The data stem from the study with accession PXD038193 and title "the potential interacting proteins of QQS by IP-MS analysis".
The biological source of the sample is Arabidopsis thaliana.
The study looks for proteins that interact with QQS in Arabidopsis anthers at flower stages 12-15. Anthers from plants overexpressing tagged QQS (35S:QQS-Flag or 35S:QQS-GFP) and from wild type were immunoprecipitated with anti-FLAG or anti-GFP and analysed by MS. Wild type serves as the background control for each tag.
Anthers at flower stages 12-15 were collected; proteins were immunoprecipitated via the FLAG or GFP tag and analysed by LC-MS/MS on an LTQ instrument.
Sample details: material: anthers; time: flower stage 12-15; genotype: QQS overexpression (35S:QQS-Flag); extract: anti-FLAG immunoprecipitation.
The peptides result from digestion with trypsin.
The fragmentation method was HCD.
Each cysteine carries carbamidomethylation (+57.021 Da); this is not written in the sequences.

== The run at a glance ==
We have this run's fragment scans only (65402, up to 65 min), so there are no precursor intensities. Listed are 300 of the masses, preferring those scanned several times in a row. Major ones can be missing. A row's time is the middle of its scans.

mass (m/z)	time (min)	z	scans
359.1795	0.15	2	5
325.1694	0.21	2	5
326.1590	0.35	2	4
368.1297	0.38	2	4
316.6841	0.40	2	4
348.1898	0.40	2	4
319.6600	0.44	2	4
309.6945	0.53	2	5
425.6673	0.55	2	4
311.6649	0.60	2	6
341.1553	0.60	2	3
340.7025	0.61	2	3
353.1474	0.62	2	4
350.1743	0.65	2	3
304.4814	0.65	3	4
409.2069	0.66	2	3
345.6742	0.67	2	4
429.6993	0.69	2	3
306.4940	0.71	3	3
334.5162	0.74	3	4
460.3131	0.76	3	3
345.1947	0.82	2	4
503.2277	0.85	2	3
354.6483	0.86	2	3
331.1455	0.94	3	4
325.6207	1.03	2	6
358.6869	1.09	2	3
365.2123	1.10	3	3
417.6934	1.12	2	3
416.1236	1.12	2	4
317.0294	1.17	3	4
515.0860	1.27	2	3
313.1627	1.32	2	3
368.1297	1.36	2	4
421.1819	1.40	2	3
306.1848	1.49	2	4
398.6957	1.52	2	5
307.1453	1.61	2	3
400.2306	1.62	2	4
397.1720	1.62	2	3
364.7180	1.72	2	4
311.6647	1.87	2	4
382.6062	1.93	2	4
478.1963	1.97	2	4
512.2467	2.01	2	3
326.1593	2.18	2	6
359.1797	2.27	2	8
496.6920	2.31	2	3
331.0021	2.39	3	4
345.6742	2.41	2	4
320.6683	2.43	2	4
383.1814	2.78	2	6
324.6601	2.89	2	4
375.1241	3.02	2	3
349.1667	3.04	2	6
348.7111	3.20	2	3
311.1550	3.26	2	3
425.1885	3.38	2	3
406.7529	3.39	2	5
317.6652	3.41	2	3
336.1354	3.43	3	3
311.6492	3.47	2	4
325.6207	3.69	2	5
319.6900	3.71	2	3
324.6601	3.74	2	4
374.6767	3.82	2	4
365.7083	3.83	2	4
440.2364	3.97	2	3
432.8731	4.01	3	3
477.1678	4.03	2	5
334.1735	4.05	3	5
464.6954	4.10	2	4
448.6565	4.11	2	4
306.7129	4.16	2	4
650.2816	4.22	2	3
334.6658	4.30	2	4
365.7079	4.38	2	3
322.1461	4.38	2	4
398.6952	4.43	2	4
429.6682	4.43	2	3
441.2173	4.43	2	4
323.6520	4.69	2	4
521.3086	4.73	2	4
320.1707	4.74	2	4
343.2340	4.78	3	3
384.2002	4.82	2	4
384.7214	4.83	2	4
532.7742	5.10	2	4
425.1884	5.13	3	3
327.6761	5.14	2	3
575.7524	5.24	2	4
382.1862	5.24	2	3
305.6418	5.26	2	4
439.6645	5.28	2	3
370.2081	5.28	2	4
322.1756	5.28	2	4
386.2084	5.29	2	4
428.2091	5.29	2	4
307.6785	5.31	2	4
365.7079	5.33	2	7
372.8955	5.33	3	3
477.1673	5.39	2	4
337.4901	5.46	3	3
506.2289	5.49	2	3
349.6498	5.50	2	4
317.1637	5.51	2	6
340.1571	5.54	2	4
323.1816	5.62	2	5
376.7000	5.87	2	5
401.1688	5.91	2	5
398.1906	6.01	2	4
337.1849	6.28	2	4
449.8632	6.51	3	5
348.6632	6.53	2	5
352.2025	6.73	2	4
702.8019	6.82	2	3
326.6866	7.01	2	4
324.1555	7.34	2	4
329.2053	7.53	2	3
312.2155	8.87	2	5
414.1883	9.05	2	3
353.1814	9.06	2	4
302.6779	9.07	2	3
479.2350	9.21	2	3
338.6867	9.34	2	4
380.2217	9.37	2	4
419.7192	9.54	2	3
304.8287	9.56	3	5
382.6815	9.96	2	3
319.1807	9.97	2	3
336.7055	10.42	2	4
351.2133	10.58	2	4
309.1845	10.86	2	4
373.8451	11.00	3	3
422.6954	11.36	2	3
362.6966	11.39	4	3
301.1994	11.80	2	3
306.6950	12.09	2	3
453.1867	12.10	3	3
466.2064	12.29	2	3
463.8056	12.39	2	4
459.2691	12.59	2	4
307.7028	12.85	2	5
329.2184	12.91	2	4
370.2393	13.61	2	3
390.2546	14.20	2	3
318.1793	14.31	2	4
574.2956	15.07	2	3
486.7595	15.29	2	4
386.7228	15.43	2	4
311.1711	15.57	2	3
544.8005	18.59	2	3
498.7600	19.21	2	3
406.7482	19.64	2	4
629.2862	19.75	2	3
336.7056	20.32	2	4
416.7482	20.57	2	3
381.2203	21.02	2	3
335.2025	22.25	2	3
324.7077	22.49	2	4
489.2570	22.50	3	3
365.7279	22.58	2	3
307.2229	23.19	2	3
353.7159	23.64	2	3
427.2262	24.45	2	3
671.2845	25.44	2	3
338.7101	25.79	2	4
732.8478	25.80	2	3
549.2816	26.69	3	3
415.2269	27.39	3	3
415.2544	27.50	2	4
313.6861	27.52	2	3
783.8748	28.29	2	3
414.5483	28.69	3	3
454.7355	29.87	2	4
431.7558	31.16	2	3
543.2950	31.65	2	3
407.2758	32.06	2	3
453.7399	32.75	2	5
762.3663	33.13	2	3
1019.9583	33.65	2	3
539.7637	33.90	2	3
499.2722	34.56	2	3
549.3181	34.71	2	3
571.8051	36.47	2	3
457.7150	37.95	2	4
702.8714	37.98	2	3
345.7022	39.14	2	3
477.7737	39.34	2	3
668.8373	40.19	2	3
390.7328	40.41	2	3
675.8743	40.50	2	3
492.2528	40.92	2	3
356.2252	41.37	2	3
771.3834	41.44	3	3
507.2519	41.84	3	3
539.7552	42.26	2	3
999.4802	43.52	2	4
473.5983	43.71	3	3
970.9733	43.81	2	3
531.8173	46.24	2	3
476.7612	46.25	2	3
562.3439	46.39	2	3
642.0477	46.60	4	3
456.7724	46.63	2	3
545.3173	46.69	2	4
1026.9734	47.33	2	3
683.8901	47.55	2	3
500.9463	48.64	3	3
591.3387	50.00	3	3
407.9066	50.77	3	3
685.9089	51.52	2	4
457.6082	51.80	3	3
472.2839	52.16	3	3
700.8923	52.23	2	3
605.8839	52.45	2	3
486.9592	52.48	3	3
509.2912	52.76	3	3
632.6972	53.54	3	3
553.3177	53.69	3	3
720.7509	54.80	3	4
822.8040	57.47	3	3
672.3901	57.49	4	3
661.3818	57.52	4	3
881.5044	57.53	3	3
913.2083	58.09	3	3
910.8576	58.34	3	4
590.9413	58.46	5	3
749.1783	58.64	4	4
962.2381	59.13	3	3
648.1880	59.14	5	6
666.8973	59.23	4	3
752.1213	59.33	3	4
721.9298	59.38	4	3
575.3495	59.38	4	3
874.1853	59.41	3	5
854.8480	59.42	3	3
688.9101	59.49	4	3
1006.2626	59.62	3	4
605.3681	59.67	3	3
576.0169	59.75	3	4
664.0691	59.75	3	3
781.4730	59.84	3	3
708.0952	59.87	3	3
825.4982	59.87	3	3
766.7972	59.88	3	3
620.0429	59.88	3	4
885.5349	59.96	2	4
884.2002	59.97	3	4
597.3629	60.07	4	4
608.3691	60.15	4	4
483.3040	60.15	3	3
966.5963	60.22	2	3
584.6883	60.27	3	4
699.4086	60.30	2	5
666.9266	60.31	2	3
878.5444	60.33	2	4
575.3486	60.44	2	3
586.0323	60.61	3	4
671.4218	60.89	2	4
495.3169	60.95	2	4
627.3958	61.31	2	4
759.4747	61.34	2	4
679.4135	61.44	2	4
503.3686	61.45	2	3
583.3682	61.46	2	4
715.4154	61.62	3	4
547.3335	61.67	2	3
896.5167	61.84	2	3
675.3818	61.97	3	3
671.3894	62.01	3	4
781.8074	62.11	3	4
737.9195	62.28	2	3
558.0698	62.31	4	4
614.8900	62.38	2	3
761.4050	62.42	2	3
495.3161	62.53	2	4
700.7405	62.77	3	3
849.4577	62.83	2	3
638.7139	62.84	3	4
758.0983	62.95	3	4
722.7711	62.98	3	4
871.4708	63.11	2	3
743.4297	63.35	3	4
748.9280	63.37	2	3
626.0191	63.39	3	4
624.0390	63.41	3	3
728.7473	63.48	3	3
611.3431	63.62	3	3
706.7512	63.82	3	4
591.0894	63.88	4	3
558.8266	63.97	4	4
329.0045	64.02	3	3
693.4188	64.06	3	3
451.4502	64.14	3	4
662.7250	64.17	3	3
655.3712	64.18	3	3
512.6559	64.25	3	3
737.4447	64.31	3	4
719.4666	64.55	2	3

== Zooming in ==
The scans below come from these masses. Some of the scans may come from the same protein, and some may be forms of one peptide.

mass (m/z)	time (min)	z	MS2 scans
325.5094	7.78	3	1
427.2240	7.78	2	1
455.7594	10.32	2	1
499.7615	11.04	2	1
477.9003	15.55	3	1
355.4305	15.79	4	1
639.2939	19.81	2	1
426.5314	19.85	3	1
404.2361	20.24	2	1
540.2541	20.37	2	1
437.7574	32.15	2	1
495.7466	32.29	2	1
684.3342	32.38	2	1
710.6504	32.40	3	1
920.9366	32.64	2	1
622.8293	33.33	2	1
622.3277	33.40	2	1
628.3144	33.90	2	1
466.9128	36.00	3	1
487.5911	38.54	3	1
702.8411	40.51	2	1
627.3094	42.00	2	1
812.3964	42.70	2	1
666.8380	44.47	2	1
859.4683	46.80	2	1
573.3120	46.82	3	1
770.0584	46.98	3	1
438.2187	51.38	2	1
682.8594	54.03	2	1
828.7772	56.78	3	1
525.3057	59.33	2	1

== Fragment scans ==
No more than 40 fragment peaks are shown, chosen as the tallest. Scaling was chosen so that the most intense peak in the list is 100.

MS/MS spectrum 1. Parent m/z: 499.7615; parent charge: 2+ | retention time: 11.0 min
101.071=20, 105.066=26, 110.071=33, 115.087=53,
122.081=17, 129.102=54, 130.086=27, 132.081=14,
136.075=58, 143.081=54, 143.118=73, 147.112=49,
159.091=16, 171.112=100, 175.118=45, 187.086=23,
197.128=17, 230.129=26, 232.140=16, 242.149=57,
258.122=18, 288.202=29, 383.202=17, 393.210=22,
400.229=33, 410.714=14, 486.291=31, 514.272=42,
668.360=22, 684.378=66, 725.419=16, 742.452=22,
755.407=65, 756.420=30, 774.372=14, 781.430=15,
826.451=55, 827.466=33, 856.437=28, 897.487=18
Candidate: AATSTYSGLK 75%
From: Coatomer subunit delta (At5g05010, Q93Y22), if the peptide is right
Peak annotations: 136.075 = imm. Y, 143.081 = b2, 129.102 = y1-H2O, 115.087 = a2, 147.112 = y1, 856.437 = y8, 130.086 = y1-NH3, 668.360 = y6

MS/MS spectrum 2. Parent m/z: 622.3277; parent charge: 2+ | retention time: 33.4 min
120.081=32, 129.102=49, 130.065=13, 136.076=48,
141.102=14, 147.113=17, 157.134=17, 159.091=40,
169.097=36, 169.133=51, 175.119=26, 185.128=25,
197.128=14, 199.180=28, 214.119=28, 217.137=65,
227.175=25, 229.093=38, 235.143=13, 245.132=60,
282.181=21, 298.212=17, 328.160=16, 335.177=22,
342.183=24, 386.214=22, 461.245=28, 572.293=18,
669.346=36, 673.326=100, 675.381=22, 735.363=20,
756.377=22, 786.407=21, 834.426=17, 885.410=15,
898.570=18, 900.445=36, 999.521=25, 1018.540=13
Candidate: LMVNLPDATNR 99%
From: AAA+ ATPase domain-containing protein (At4g02480, A0A178UYB6)
Peak annotations: 673.326 = y6, 217.137 = a2, 245.132 = b2, 900.445 = y8, 461.245 = y4, 175.119 = y1, 999.521 = y9, 786.407 = y7, 328.160 = y6-H2O++

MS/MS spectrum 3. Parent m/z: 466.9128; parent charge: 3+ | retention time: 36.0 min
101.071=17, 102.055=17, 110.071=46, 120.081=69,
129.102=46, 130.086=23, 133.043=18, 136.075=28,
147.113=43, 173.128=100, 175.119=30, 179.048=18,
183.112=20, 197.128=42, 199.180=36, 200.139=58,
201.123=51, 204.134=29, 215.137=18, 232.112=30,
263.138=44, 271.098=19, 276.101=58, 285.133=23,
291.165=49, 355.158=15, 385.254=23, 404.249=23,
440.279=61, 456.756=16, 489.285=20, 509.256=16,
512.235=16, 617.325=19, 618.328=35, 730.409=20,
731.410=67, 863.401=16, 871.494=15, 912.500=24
Candidate: NLCVTAAHFPIR 50% or FLSDEKFIQSGK 15%
Another sequence also explains some of the peaks.
From: AAA+ ATPase domain-containing protein (At4g02480, A0A178UYB6), if the peptide is right
Peak annotations (first sequence): 120.081 = imm. F, 200.139 = a2, 110.071 = imm. H, 175.119 = y1, 912.500 = y8, 385.254 = y3, 133.043 = imm. C(cam), 456.756 = y8++

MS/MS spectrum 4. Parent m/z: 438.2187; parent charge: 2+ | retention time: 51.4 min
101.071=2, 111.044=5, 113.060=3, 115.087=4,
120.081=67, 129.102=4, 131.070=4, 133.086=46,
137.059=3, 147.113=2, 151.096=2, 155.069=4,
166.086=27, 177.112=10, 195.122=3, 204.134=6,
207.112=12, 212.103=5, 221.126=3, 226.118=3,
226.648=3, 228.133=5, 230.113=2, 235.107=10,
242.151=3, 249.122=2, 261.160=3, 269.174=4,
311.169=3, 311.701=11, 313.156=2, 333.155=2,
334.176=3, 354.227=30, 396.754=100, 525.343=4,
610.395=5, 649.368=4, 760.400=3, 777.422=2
Candidate: no peptide assigned

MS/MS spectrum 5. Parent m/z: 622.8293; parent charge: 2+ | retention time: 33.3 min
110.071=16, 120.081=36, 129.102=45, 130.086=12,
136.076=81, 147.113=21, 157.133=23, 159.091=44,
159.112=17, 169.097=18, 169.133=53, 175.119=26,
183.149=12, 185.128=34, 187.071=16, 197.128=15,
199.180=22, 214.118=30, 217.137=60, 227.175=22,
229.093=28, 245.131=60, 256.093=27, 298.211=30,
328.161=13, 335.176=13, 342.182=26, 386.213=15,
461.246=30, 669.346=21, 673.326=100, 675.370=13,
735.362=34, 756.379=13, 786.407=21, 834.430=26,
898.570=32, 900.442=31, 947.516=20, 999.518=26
Candidate: LMVNLPDATNR via the M+1 peak 99%
From: AAA+ ATPase domain-containing protein (At4g02480, A0A178UYB6)
Peak annotations: 673.326 = y6, 217.137 = a2, 245.131 = b2, 461.246 = y4, 175.119 = y1, 999.518 = y9, 786.407 = y7, 328.161 = y6-H2O++

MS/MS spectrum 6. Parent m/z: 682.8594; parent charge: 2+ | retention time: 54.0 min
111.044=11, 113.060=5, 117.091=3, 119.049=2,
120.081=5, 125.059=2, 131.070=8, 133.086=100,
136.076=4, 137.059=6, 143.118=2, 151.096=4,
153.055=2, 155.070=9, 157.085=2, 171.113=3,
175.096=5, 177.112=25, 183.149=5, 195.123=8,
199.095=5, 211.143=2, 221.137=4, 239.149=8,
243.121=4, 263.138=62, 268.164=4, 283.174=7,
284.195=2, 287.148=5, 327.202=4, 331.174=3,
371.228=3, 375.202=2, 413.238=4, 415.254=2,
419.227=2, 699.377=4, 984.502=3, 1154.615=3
Candidate: AVIELENYGLPF 55%
From: Succinate dehydrogenase [ubiquinone] flavoprotein subunit 1, mitochondrial (SDH1-1, O82663) (or a close relative), if the peptide is right
Peak annotations: 263.138 = y2, 120.081 = imm. F, 268.164 = int. GLP, 136.076 = imm. Y, 413.238 = b4, 171.113 = b2, 143.118 = a2, 284.195 = b3

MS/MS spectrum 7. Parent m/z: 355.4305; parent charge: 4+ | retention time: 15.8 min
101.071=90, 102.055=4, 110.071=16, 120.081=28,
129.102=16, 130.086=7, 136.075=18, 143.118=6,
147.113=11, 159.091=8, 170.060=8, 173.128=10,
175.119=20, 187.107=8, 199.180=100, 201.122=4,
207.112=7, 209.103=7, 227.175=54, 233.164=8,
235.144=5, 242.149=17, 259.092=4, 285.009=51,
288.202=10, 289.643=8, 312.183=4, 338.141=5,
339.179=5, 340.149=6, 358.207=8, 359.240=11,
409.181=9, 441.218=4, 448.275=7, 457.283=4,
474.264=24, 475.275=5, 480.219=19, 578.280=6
Candidate: EEVAVDVVHEHR 90%
From: Uncharacterized protein (AN1_LOCUS24596, A0A5S9YAR6)
Peak annotations: 175.119 = y1, 110.071 = imm. H, 289.643 = y4++, 340.149 = b3-H2O, 578.280 = y4, 339.179 = y5++, 259.092 = b2, 441.218 = y3, 102.055 = a1

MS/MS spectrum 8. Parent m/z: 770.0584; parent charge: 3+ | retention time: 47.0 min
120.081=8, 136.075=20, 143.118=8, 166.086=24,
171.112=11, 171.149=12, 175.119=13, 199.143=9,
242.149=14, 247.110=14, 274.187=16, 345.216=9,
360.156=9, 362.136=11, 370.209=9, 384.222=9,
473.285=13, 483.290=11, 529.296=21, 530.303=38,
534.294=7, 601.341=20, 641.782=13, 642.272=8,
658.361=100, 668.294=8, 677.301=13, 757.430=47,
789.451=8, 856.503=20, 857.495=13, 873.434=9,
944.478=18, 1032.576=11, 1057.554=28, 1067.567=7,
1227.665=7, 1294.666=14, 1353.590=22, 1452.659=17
Candidate: SSYTIVDHTYDAVVVGAGGAGLR 90%
From: Succinate dehydrogenase [ubiquinone] flavoprotein subunit 1, mitochondrial (SDH1-1, O82663) (or a close relative)
Peak annotations: 658.361 = y8, 757.430 = y9, 530.303 = y6, 1353.590 = b12, 856.503 = y10, 136.075 = imm. Y, 601.341 = y7, 1452.659 = b13, 242.149 = int. AGL, 175.119 = y1, 641.782 = b11++, 677.301 = b12++, 473.285 = y5, 171.149 = int. VV-CO, 171.112 = int. AV, 199.143 = int. VV, 143.118 = int. AV-CO, 668.294 = b12-H2O++
Likely co-fragmented peptide: VM(ox)DFGSVFLPSPTK (2+, m/z 770.89): 247.110 = b2, 362.136 = b3, 529.296 = y5, 789.451 = y7, 1032.576 = y10, 1294.666 = y12

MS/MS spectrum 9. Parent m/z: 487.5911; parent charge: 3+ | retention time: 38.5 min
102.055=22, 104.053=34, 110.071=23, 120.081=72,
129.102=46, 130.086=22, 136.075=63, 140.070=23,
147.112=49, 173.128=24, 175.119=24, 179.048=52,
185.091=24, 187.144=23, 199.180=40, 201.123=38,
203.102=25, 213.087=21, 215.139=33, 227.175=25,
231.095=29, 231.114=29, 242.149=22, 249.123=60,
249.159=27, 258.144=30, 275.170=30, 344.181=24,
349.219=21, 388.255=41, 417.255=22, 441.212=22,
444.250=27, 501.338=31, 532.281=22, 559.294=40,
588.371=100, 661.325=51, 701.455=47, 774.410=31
Candidate: ETLTELIEDNRK 99%
From: UDP-glycosyltransferase 75D1 (UGT75D1, O23406)
Peak annotations: 661.325 = y5, 147.112 = y1, 129.102 = y1-H2O, 559.294 = y9++, 774.410 = y6, 231.095 = b2, 444.250 = y7++, 203.102 = a2, 344.181 = b3, 130.086 = y1-NH3, 532.281 = y4, 417.255 = y3, 102.055 = a1, 213.087 = b2-H2O

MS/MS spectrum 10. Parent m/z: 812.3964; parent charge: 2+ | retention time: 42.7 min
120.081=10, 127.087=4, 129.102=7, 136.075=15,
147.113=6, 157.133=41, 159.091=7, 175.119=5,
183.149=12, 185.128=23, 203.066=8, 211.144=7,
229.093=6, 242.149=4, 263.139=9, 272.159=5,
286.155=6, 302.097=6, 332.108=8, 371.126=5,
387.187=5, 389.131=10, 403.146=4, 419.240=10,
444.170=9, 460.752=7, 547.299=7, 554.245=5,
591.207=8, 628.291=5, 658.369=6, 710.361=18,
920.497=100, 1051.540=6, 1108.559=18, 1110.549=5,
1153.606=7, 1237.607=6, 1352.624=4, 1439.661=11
Candidate: AISDEGMPIYQRPF 99%
From: Chaperone protein dnaJ 3 (ATJ3, Q94AW8) (or a close relative)
Peak annotations: 920.497 = y7, 157.133 = a2, 185.128 = b2, 1108.559 = y9, 710.361 = y5, 136.075 = imm. Y, 183.149 = int. PI-CO, 1439.661 = y12, 389.131 = int. SDEG, 120.081 = imm. F, 419.240 = y3, 263.139 = y2, 203.066 = int. SD, 332.108 = int. SDE, 211.144 = int. PI, 547.299 = y4, 460.752 = y7++, 658.369 = int. PIYQR, 1051.540 = y8, 1237.607 = y10, 302.097 = int. DEG, 272.159 = b3, 387.187 = b4, 1352.624 = y11

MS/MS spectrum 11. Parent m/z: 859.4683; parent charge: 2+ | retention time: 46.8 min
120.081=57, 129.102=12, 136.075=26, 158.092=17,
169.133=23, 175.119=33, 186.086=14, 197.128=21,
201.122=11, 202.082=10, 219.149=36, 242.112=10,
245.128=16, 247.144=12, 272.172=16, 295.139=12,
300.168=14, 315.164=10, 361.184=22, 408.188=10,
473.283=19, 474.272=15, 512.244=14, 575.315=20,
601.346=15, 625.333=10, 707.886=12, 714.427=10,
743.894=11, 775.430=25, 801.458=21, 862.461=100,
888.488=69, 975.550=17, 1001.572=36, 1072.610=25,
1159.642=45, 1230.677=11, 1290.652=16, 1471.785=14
Candidate: FVGPSASAISSLQGQLR 99%
From: AAA+ ATPase domain-containing protein (At4g02480, A0A178UYB6)
Peak annotations: 888.488 = y8, 120.081 = imm. F, 1159.642 = y11, 219.149 = a2, 1001.572 = y9, 175.119 = y1, 1072.610 = y10, 801.458 = y7, 473.283 = y4, 158.092 = y1-NH3, 601.346 = y5, 186.086 = int. QG, 1471.785 = y15, 707.886 = y14++, 247.144 = b2, 201.122 = int. IS, 1230.677 = y12, 242.112 = int. GPS, 714.427 = y6

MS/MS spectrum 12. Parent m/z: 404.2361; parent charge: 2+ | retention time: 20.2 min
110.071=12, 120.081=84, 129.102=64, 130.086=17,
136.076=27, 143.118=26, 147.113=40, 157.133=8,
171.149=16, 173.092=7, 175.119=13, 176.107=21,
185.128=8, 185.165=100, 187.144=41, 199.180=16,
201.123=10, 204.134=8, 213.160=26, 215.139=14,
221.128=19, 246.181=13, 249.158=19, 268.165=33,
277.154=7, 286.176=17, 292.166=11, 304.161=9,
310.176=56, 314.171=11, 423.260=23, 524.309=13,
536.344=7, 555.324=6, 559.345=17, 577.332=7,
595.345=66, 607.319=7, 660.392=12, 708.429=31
Candidate: FTAIEVK 80%
From: Uncharacterized protein (AN1_LOCUS24596, A0A5S9YAR6), if the peptide is right
Peak annotations: 120.081 = imm. F, 129.102 = y1-H2O, 147.113 = y1, 268.165 = int. TAI-H2O, 221.128 = a2, 286.176 = int. TAI, 559.345 = y5, 130.086 = y1-NH3, 246.181 = y2, 660.392 = y6, 292.166 = a3, 314.171 = int. AIE

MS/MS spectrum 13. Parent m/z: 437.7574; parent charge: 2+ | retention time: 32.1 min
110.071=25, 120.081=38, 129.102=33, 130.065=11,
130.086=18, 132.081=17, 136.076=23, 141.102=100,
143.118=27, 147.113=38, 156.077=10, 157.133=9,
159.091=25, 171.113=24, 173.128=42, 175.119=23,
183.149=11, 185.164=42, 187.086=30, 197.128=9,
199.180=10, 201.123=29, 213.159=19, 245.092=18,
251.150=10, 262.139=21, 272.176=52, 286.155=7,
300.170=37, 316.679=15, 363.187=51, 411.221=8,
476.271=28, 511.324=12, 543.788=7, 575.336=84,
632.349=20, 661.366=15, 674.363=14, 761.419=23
Candidate: LWVITDK 99%
From: UDP-glycosyltransferase 75D1 (UGT75D1, O23406) (or a close relative)
Peak annotations: 575.336 = y5, 272.176 = a2, 363.187 = y3, 147.113 = y1, 300.170 = b2, 129.102 = y1-H2O, 476.271 = y4, 159.091 = imm. W, 761.419 = y6, 262.139 = y2, 130.086 = y1-NH3

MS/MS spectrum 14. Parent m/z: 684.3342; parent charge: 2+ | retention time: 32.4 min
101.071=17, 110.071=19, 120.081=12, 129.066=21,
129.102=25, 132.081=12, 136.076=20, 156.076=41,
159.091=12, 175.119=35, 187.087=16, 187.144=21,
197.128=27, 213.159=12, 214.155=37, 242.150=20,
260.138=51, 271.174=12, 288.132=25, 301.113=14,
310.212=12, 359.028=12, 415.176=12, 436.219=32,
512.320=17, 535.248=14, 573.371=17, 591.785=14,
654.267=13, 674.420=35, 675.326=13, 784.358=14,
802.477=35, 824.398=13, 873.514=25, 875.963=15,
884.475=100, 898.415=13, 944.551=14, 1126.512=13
Candidate: QLGPGMIQQMQH 70%
From: Chaperone protein dnaJ 3 (ATJ3, Q94AW8), if the peptide is right
Peak annotations: 156.076 = y1, 214.155 = a2, 436.219 = b5-NH3, 242.150 = b2, 110.071 = imm. H, 101.071 = a1, 535.248 = y9++, 1126.512 = y10, 675.326 = precursor-H2O++, 654.267 = y5-NH3, 415.176 = y3, 271.174 = a3

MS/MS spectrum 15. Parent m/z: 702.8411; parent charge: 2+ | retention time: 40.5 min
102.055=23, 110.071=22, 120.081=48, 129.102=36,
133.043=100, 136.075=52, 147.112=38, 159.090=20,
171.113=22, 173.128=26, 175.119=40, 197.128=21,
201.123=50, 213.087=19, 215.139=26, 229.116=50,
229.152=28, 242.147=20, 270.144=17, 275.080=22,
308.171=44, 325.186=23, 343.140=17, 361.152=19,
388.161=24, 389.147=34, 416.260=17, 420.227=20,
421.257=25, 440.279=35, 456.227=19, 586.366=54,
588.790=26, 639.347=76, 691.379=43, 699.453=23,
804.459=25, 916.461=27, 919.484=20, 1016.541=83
Candidate: LDCPDLGTLCIK 90%
From: AAA+ ATPase domain-containing protein (At4g02480, A0A178UYB6)
Peak annotations: 133.043 = imm. C(cam), 1016.541 = y9, 201.123 = a2, 229.116 = b2, 691.379 = y6, 147.112 = y1, 129.102 = y1-H2O, 389.147 = b3, 588.790 = y10++, 804.459 = y7, 919.484 = y8, 420.227 = y3, 361.152 = a3

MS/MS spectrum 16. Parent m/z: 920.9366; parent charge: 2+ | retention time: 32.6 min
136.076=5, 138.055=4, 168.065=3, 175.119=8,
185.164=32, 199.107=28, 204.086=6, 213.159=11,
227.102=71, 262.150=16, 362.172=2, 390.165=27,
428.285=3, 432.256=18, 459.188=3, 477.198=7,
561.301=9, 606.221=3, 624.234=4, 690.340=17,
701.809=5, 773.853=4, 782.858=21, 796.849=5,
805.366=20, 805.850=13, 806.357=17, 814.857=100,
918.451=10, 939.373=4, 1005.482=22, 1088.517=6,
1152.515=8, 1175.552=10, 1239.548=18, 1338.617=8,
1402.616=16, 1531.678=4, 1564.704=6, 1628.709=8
Candidate: LVPEYSM(ox)SLDEEGISR 99%
From: Coatomer subunit delta (At5g05010, Q93Y22)
Peak annotations: 814.857 = y14++, 227.102 = int. PE, 185.164 = a2, 199.107 = int. PE-CO, 390.165 = int. PEY, 1005.482 = y9, 782.858 = y14-CH4SO++, 805.366 = y7, 1239.548 = y11, 432.256 = y4, 806.357 = y14-H2O++ isotope, 690.340 = y6, 262.150 = y2, 1402.616 = y12, 805.850 = y14-H2O++, 213.159 = b2, 918.451 = y8, 1175.552 = y11-CH4SO, 561.301 = y5, 175.119 = y1, 1338.617 = y12-CH4SO, 1628.709 = y14, 1152.515 = y10, 477.198 = int. PEYS, 1564.704 = y14-CH4SO, 1088.517 = y10-CH4SO, 701.809 = y12++, 136.076 = imm. Y, 624.234 = int. PEYSM(ox)

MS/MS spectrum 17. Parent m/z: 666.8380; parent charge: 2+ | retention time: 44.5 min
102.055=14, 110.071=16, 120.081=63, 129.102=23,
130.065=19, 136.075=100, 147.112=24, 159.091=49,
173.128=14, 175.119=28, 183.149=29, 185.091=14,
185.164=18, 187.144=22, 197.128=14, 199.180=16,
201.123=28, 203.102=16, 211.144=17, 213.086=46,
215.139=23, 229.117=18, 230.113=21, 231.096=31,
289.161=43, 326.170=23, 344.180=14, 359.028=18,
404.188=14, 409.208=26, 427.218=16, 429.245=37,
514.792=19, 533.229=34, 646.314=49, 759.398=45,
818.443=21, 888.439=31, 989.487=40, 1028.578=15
Against scan 9, this peptide measures about 128.09 Da lighter. Shared peaks include scan 9's b2 and b3. Shifted by that mass: that scan's y3 to 289.161 (y2 here), y4 to 404.188 (y3 here), y5 to 533.229 (y4 here), y6 to 646.314 (y5 here).
Candidate: ETLTELIEDNR 99%
From: UDP-glycosyltransferase 75D1 (UGT75D1, O23406)
Peak annotations: 646.314 = y5, 213.086 = b2-H2O, 759.398 = y6, 289.161 = y2, 989.487 = y8, 533.229 = y4, 888.439 = y7, 231.096 = b2, 175.119 = y1, 326.170 = b3-H2O, 215.139 = int. TL, 187.144 = int. TL-CO, 427.218 = b4-H2O, 203.102 = a2, 197.128 = int. TL-H2O, 102.055 = a1, 344.180 = b3, 404.188 = y3

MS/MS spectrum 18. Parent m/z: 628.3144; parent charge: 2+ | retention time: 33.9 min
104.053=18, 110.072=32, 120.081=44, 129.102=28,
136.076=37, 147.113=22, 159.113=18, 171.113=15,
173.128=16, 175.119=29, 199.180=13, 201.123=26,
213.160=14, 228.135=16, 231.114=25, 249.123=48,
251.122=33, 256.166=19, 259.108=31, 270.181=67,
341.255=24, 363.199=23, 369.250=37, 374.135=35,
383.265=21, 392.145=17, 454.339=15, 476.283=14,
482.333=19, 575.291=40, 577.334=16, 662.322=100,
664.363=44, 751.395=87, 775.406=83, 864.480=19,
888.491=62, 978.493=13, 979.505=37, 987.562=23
Candidate: EFDLSSTISTR 99%
From: AAA+ ATPase domain-containing protein (At4g02480, A0A178UYB6)
Peak annotations: 751.395 = y7, 249.123 = a2, 664.363 = y6, 120.081 = imm. F, 979.505 = y9, 374.135 = b3-H2O, 259.108 = b2-H2O, 175.119 = y1, 363.199 = y3, 864.480 = y8, 392.145 = b3, 577.334 = y5, 476.283 = y4
Likely co-fragmented peptide: LGVVLLSGGQGTR (2+, m/z 628.87): 171.113 = b2, 270.181 = b3, 369.250 = b4, 482.333 = b5, 575.291 = y6, 662.322 = y7, 775.406 = y8, 888.491 = y9, 987.562 = y10

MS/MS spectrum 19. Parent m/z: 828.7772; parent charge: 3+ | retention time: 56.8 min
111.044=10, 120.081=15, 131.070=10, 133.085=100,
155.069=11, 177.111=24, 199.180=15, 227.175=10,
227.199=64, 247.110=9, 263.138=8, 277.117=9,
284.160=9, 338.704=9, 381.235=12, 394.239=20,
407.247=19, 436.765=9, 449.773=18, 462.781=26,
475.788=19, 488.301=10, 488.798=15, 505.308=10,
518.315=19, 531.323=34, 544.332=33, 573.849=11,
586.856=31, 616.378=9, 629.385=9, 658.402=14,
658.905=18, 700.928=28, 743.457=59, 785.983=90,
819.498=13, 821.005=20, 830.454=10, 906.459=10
Candidate: LLFEVAPLGLLIENAGGFSSDGHK 60%
From: Sedoheptulose-1,7-bisphosphatase, chloroplastic (At3g55800, P46283), if the peptide is right
Peak annotations: 120.081 = imm. F, 199.180 = a2, 227.175 = b2, 906.459 = y18++

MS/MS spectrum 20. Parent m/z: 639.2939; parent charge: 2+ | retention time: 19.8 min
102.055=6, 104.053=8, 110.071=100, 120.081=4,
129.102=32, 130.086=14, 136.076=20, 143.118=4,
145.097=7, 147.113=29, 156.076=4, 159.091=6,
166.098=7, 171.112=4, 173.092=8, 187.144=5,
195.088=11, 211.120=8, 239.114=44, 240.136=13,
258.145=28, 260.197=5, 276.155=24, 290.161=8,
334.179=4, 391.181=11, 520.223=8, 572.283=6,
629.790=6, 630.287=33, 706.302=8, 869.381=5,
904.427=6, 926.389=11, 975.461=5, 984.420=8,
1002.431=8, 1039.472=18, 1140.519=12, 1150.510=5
Candidate: HTLGYWEDEK 99%
From: Succinate dehydrogenase [ubiquinone] flavoprotein subunit 1, mitochondrial (SDH1-1, O82663)
Peak annotations: 110.071 = imm. H, 239.114 = b2, 630.287 = precursor-H2O++, 129.102 = y1-H2O, 147.113 = y1, 258.145 = y2-H2O, 276.155 = y2, 136.076 = imm. Y, 1039.472 = y8, 130.086 = y1-NH3, 1140.519 = y9, 391.181 = y3, 926.389 = y7, 984.420 = b8-H2O, 211.120 = a2, 1002.431 = b8, 706.302 = y5, 520.223 = y4, 102.055 = imm. E, 159.091 = imm. W, 572.283 = b5, 143.118 = int. LG-CO, 171.112 = int. LG

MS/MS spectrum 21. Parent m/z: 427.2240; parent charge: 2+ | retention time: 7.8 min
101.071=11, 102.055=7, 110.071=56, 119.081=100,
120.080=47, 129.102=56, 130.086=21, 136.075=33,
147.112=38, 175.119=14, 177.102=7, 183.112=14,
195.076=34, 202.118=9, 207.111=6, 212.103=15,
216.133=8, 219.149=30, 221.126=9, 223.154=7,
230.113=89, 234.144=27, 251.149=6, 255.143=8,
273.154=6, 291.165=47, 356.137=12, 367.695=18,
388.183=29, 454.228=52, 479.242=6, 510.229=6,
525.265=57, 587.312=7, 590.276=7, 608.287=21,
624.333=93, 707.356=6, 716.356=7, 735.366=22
Candidate: TQVAYGSK 99%
From: Sedoheptulose-1,7-bisphosphatase, chloroplastic (At3g55800, P46283)
Peak annotations: 624.333 = y6, 230.113 = b2, 525.265 = y5, 129.102 = y1-H2O, 454.228 = y4, 291.165 = y3, 147.112 = y1, 136.075 = imm. Y, 234.144 = y2, 735.366 = y7-NH3, 130.086 = y1-NH3, 367.695 = y7-H2O++, 212.103 = b2-H2O, 101.071 = imm. Q, 202.118 = a2, 216.133 = y2-H2O, 273.154 = y3-H2O

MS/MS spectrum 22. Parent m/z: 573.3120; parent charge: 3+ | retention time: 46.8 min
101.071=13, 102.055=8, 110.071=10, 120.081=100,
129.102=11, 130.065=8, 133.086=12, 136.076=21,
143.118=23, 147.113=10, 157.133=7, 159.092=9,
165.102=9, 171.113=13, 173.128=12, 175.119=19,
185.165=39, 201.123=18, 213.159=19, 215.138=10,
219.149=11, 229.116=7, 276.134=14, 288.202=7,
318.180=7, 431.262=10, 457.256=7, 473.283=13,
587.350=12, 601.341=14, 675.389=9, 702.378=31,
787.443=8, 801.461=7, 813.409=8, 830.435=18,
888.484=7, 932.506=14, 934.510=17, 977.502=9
The same neutral mass as scan 11, at another charge and at about the same time. Shared peaks include scan 11's y1, y4, y5, y7 and y8.
Candidate: FVGPSASAISSLQGQLR 90%
From: AAA+ ATPase domain-containing protein (At4g02480, A0A178UYB6)
Peak annotations: 120.081 = imm. F, 175.119 = y1, 830.435 = b9, 601.341 = y5, 473.283 = y4, 101.071 = imm. Q, 219.149 = a2, 288.202 = y2, 888.484 = y8, 801.461 = y7

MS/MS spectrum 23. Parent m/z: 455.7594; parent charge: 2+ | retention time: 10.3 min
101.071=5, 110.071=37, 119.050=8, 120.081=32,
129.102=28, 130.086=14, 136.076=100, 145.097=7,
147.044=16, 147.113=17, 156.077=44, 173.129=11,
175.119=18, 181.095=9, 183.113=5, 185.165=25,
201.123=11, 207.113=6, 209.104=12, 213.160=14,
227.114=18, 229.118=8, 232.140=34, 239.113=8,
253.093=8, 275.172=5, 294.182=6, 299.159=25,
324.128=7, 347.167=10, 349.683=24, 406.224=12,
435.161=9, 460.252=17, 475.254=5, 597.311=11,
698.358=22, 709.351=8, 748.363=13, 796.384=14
Candidate: VLTHLDGR 99%
From: Chaperone protein dnaJ 3 (ATJ3, Q94AW8)
Peak annotations: 110.071 = imm. H, 232.140 = y2, 185.165 = a2, 299.159 = y5++, 349.683 = y6++, 698.358 = y6, 175.119 = y1, 460.252 = y4, 213.160 = b2, 406.224 = y7++, 597.311 = y5, 347.167 = y3

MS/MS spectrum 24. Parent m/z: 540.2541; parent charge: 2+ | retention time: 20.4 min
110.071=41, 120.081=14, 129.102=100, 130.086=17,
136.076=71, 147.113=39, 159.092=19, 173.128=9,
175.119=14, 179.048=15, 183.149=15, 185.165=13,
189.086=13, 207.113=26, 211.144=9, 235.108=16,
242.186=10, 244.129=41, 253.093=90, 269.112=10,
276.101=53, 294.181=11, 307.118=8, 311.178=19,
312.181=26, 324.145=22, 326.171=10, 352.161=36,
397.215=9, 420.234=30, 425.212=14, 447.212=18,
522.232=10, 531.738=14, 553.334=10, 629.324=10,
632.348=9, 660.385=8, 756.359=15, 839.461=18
Candidate: WHMYDTVK 90%
From: Succinate dehydrogenase [ubiquinone] flavoprotein subunit 1, mitochondrial (SDH1-1, O82663) (or a close relative)
Peak annotations: 129.102 = y1-H2O, 136.076 = imm. Y, 110.071 = imm. H, 147.113 = y1, 324.145 = b2, 159.092 = imm. W, 447.212 = y7++, 130.086 = y1-NH3, 756.359 = y6, 531.738 = precursor-NH3++

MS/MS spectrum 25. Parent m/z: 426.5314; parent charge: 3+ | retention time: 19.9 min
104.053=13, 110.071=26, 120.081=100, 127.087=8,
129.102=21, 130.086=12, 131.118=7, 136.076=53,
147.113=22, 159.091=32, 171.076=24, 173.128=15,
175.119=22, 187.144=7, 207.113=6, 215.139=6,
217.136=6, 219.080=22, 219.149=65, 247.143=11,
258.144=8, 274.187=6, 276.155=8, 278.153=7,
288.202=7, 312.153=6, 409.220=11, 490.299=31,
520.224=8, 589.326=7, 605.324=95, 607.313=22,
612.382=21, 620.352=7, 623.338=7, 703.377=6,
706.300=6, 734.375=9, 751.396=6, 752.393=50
Same neutral mass as scan 20, in a different charge state and at about the same time. Shared peaks include that scan's y1, y2, y4 and y5.
Candidate: HTLGYWEDEK 99%
From: Succinate dehydrogenase [ubiquinone] flavoprotein subunit 1, mitochondrial (SDH1-1, O82663)
Peak annotations: 136.076 = imm. Y, 159.091 = imm. W, 110.071 = imm. H, 147.113 = y1, 129.102 = y1-H2O, 130.086 = y1-NH3, 409.220 = b4, 520.224 = y4, 276.155 = y2, 258.144 = y2-H2O, 706.300 = y5

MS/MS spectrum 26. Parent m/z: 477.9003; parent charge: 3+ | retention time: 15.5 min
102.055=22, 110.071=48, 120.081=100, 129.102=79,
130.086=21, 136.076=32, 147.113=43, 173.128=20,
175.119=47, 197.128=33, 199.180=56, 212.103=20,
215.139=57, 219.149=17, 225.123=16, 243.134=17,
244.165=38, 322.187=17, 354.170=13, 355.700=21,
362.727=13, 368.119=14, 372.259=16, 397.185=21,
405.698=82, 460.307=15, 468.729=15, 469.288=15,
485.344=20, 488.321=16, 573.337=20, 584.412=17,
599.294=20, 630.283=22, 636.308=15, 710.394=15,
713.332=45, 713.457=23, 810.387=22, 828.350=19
Candidate: LIENAGGFSSDGHK 60%
From: Sedoheptulose-1,7-bisphosphatase, chloroplastic (At3g55800, P46283), if the peptide is right
Peak annotations: 120.081 = imm. F, 129.102 = y1-H2O, 199.180 = a2, 110.071 = imm. H, 147.113 = y1, 630.283 = y6, 102.055 = imm. E, 130.086 = y1-NH3

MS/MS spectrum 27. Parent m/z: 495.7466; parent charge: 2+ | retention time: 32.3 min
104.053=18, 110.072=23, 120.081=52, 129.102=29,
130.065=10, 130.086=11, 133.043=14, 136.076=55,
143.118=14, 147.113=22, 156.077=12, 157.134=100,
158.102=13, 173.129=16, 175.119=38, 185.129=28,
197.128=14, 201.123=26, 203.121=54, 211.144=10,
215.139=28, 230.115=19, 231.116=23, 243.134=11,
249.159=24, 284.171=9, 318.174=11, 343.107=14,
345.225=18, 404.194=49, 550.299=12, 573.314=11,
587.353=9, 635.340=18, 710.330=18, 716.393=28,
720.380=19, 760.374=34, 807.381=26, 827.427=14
Candidate: MVNWDGLR 30%
From: AAA+ ATPase domain-containing protein (At4g02480, A0A178UYB6), if the peptide is right
Peak annotations: 203.121 = a2, 175.119 = y1, 760.374 = y6, 231.116 = b2, 345.225 = y3, 104.053 = imm. M

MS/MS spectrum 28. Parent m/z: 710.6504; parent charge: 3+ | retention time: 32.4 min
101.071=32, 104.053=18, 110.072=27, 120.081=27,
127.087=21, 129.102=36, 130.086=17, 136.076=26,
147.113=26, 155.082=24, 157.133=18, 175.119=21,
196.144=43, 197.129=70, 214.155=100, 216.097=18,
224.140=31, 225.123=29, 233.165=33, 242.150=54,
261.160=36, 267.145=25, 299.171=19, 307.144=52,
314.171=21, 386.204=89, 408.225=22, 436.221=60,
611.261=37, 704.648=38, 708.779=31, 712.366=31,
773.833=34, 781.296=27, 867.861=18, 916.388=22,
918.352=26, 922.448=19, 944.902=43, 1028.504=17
Candidate: QLGPGMIQQMQHACNECK 90%
From: Chaperone protein dnaJ 3 (ATJ3, Q94AW8)
Peak annotations: 214.155 = a2, 436.221 = b5-NH3, 242.150 = b2, 307.144 = y2, 944.902 = y16++, 704.648 = precursor-H2O+++, 611.261 = y15+++, 129.102 = y1-H2O, 773.833 = y12++, 101.071 = a1, 708.779 = y11-NH3++, 224.140 = b2-H2O, 225.123 = b2-NH3, 781.296 = y6, 110.072 = imm. H, 918.352 = y7, 147.113 = y1, 155.082 = int. GP, 916.388 = y15++, 127.087 = int. GP-CO, 299.171 = b3, 867.861 = y14++, 104.053 = imm. M, 130.086 = y1-NH3

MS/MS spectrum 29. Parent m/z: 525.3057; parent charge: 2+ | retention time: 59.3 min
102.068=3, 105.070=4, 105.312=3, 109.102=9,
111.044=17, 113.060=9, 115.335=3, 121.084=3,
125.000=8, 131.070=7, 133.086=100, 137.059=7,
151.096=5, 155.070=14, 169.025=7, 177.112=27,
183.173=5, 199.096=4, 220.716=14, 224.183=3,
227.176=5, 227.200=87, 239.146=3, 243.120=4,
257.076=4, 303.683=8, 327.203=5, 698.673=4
Candidate: not identified

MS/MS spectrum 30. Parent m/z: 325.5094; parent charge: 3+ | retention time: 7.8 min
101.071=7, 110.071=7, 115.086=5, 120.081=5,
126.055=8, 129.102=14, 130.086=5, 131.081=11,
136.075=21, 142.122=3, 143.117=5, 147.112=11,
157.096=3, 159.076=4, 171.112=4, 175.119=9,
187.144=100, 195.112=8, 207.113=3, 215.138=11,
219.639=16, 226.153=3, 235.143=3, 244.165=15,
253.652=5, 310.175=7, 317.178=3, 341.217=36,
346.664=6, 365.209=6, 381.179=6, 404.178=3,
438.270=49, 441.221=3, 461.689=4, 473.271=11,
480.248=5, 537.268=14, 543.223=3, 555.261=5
Candidate: SASPEDLKK 90%
From: Chaperone protein dnaJ 3 (ATJ3, Q94AW8)
Peak annotations: 129.102 = y1-H2O, 147.112 = y1, 131.081 = a2, 365.209 = y6++, 130.086 = y1-NH3, 159.076 = b2

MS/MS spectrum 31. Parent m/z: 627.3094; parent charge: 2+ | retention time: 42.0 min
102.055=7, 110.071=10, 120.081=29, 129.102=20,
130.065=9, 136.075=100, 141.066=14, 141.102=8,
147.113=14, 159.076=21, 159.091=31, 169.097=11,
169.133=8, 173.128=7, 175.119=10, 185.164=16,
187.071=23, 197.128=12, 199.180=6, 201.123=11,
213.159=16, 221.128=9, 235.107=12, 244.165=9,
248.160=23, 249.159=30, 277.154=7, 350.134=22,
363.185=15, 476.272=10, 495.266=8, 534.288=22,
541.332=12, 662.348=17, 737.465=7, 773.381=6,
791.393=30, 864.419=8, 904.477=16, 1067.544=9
Candidate: GEYIEWLDTK 99%
From: UDP-glycosyltransferase 75D1 (UGT75D1, O23406)
Peak annotations: 136.075 = imm. Y, 159.091 = imm. W, 249.159 = int. YI-CO, 791.393 = y6, 187.071 = b2, 248.160 = y2, 350.134 = b3, 159.076 = a2, 129.102 = y1-H2O, 662.348 = y5, 904.477 = y7, 363.185 = y3, 147.113 = y1, 476.272 = y4, 1067.544 = y8, 277.154 = int. YI, 102.055 = imm. E, 773.381 = y6-H2O

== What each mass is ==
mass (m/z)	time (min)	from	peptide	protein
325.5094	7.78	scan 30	SASPEDLKK	ATJ3
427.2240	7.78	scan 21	TQVAYGSK	At3g55800
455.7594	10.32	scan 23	VLTHLDGR	ATJ3
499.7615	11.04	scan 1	AATSTYSGLK (uncertain)	At5g05010, if the peptide is right
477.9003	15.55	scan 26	LIENAGGFSSDGHK (uncertain)	At3g55800, if the peptide is right
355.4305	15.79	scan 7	EEVAVDVVHEHR	Uncharacterized protein (A0A5S9YAR6)
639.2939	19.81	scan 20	HTLGYWEDEK	SDH1-1
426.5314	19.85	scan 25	HTLGYWEDEK	SDH1-1
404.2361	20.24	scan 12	FTAIEVK (uncertain)	Uncharacterized protein (A0A5S9YAR6), if the peptide is right
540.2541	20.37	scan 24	WHMYDTVK	SDH1-1 (or a close relative)
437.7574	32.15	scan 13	LWVITDK	UGT75D1 (or a close relative)
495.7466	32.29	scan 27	MVNWDGLR (only a guess)	AAA+ ATPase domain-containing protein (A0A178UYB6), if the peptide is right
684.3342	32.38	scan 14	QLGPGMIQQMQH (uncertain)	ATJ3, if the peptide is right
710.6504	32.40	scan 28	QLGPGMIQQMQHACNECK	ATJ3
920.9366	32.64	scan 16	LVPEYSM(ox)SLDEEGISR	At5g05010
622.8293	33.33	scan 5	LMVNLPDATNR via the M+1 peak	AAA+ ATPase domain-containing protein (A0A178UYB6)
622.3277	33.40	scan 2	LMVNLPDATNR	AAA+ ATPase domain-containing protein (A0A178UYB6)
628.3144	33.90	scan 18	EFDLSSTISTR	AAA+ ATPase domain-containing protein (A0A178UYB6)
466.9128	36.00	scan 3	NLCVTAAHFPIR (uncertain)	AAA+ ATPase domain-containing protein (A0A178UYB6), if the peptide is right
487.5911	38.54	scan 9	ETLTELIEDNRK	UGT75D1
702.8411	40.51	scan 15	LDCPDLGTLCIK	AAA+ ATPase domain-containing protein (A0A178UYB6)
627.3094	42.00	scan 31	GEYIEWLDTK	UGT75D1
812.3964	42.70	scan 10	AISDEGMPIYQRPF	ATJ3 (or a close relative)
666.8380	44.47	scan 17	ETLTELIEDNR	UGT75D1
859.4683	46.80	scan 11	FVGPSASAISSLQGQLR	AAA+ ATPase domain-containing protein (A0A178UYB6)
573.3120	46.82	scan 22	FVGPSASAISSLQGQLR	AAA+ ATPase domain-containing protein (A0A178UYB6)
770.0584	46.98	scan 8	SSYTIVDHTYDAVVVGAGGAGLR	SDH1-1 (or a close relative)
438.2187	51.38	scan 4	unknown	-
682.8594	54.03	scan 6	AVIELENYGLPF (uncertain)	SDH1-1 (or a close relative), if the peptide is right
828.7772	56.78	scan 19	LLFEVAPLGLLIENAGGFSSDGHK (uncertain)	At3g55800, if the peptide is right
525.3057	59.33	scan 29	unknown	-

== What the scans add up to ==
- Scans 2, 5, 11, 15, 18 and 22: 4 peptides of AAA+ ATPase domain-containing protein (At4g02480, A0A178UYB6). These scans cover residues 428-438, 620-636, 862-873 and 1128-1138 of its 1265 residues. Scans 3 and 27 may belong here too.
- Scans 8, 20, 24 and 25: 3 peptides of Succinate dehydrogenase [ubiquinone] flavoprotein subunit 1, mitochondrial (SDH1-1, O82663). These scans cover residues 41-63, 109-116 and 598-607 of its 634 residues. 2 of the peptides could also come from a close relative. Scan 6 may belong here too.
- Scans 9, 13, 17 and 31: 4 peptides of UDP-glycosyltransferase 75D1 (UGT75D1, O23406). These scans cover residues 107-118, 266-275 and 311-317 of its 474 residues. 1 of the peptides could also come from a close relative.
- Scans 10, 23, 28 and 30: 4 peptides of Chaperone protein dnaJ 3 (ATJ3, Q94AW8). These scans cover residues 24-32, 178-195, 290-297 and 316-329 of its 420 residues. 1 of the peptides could also come from a close relative. Scan 14 may belong here too.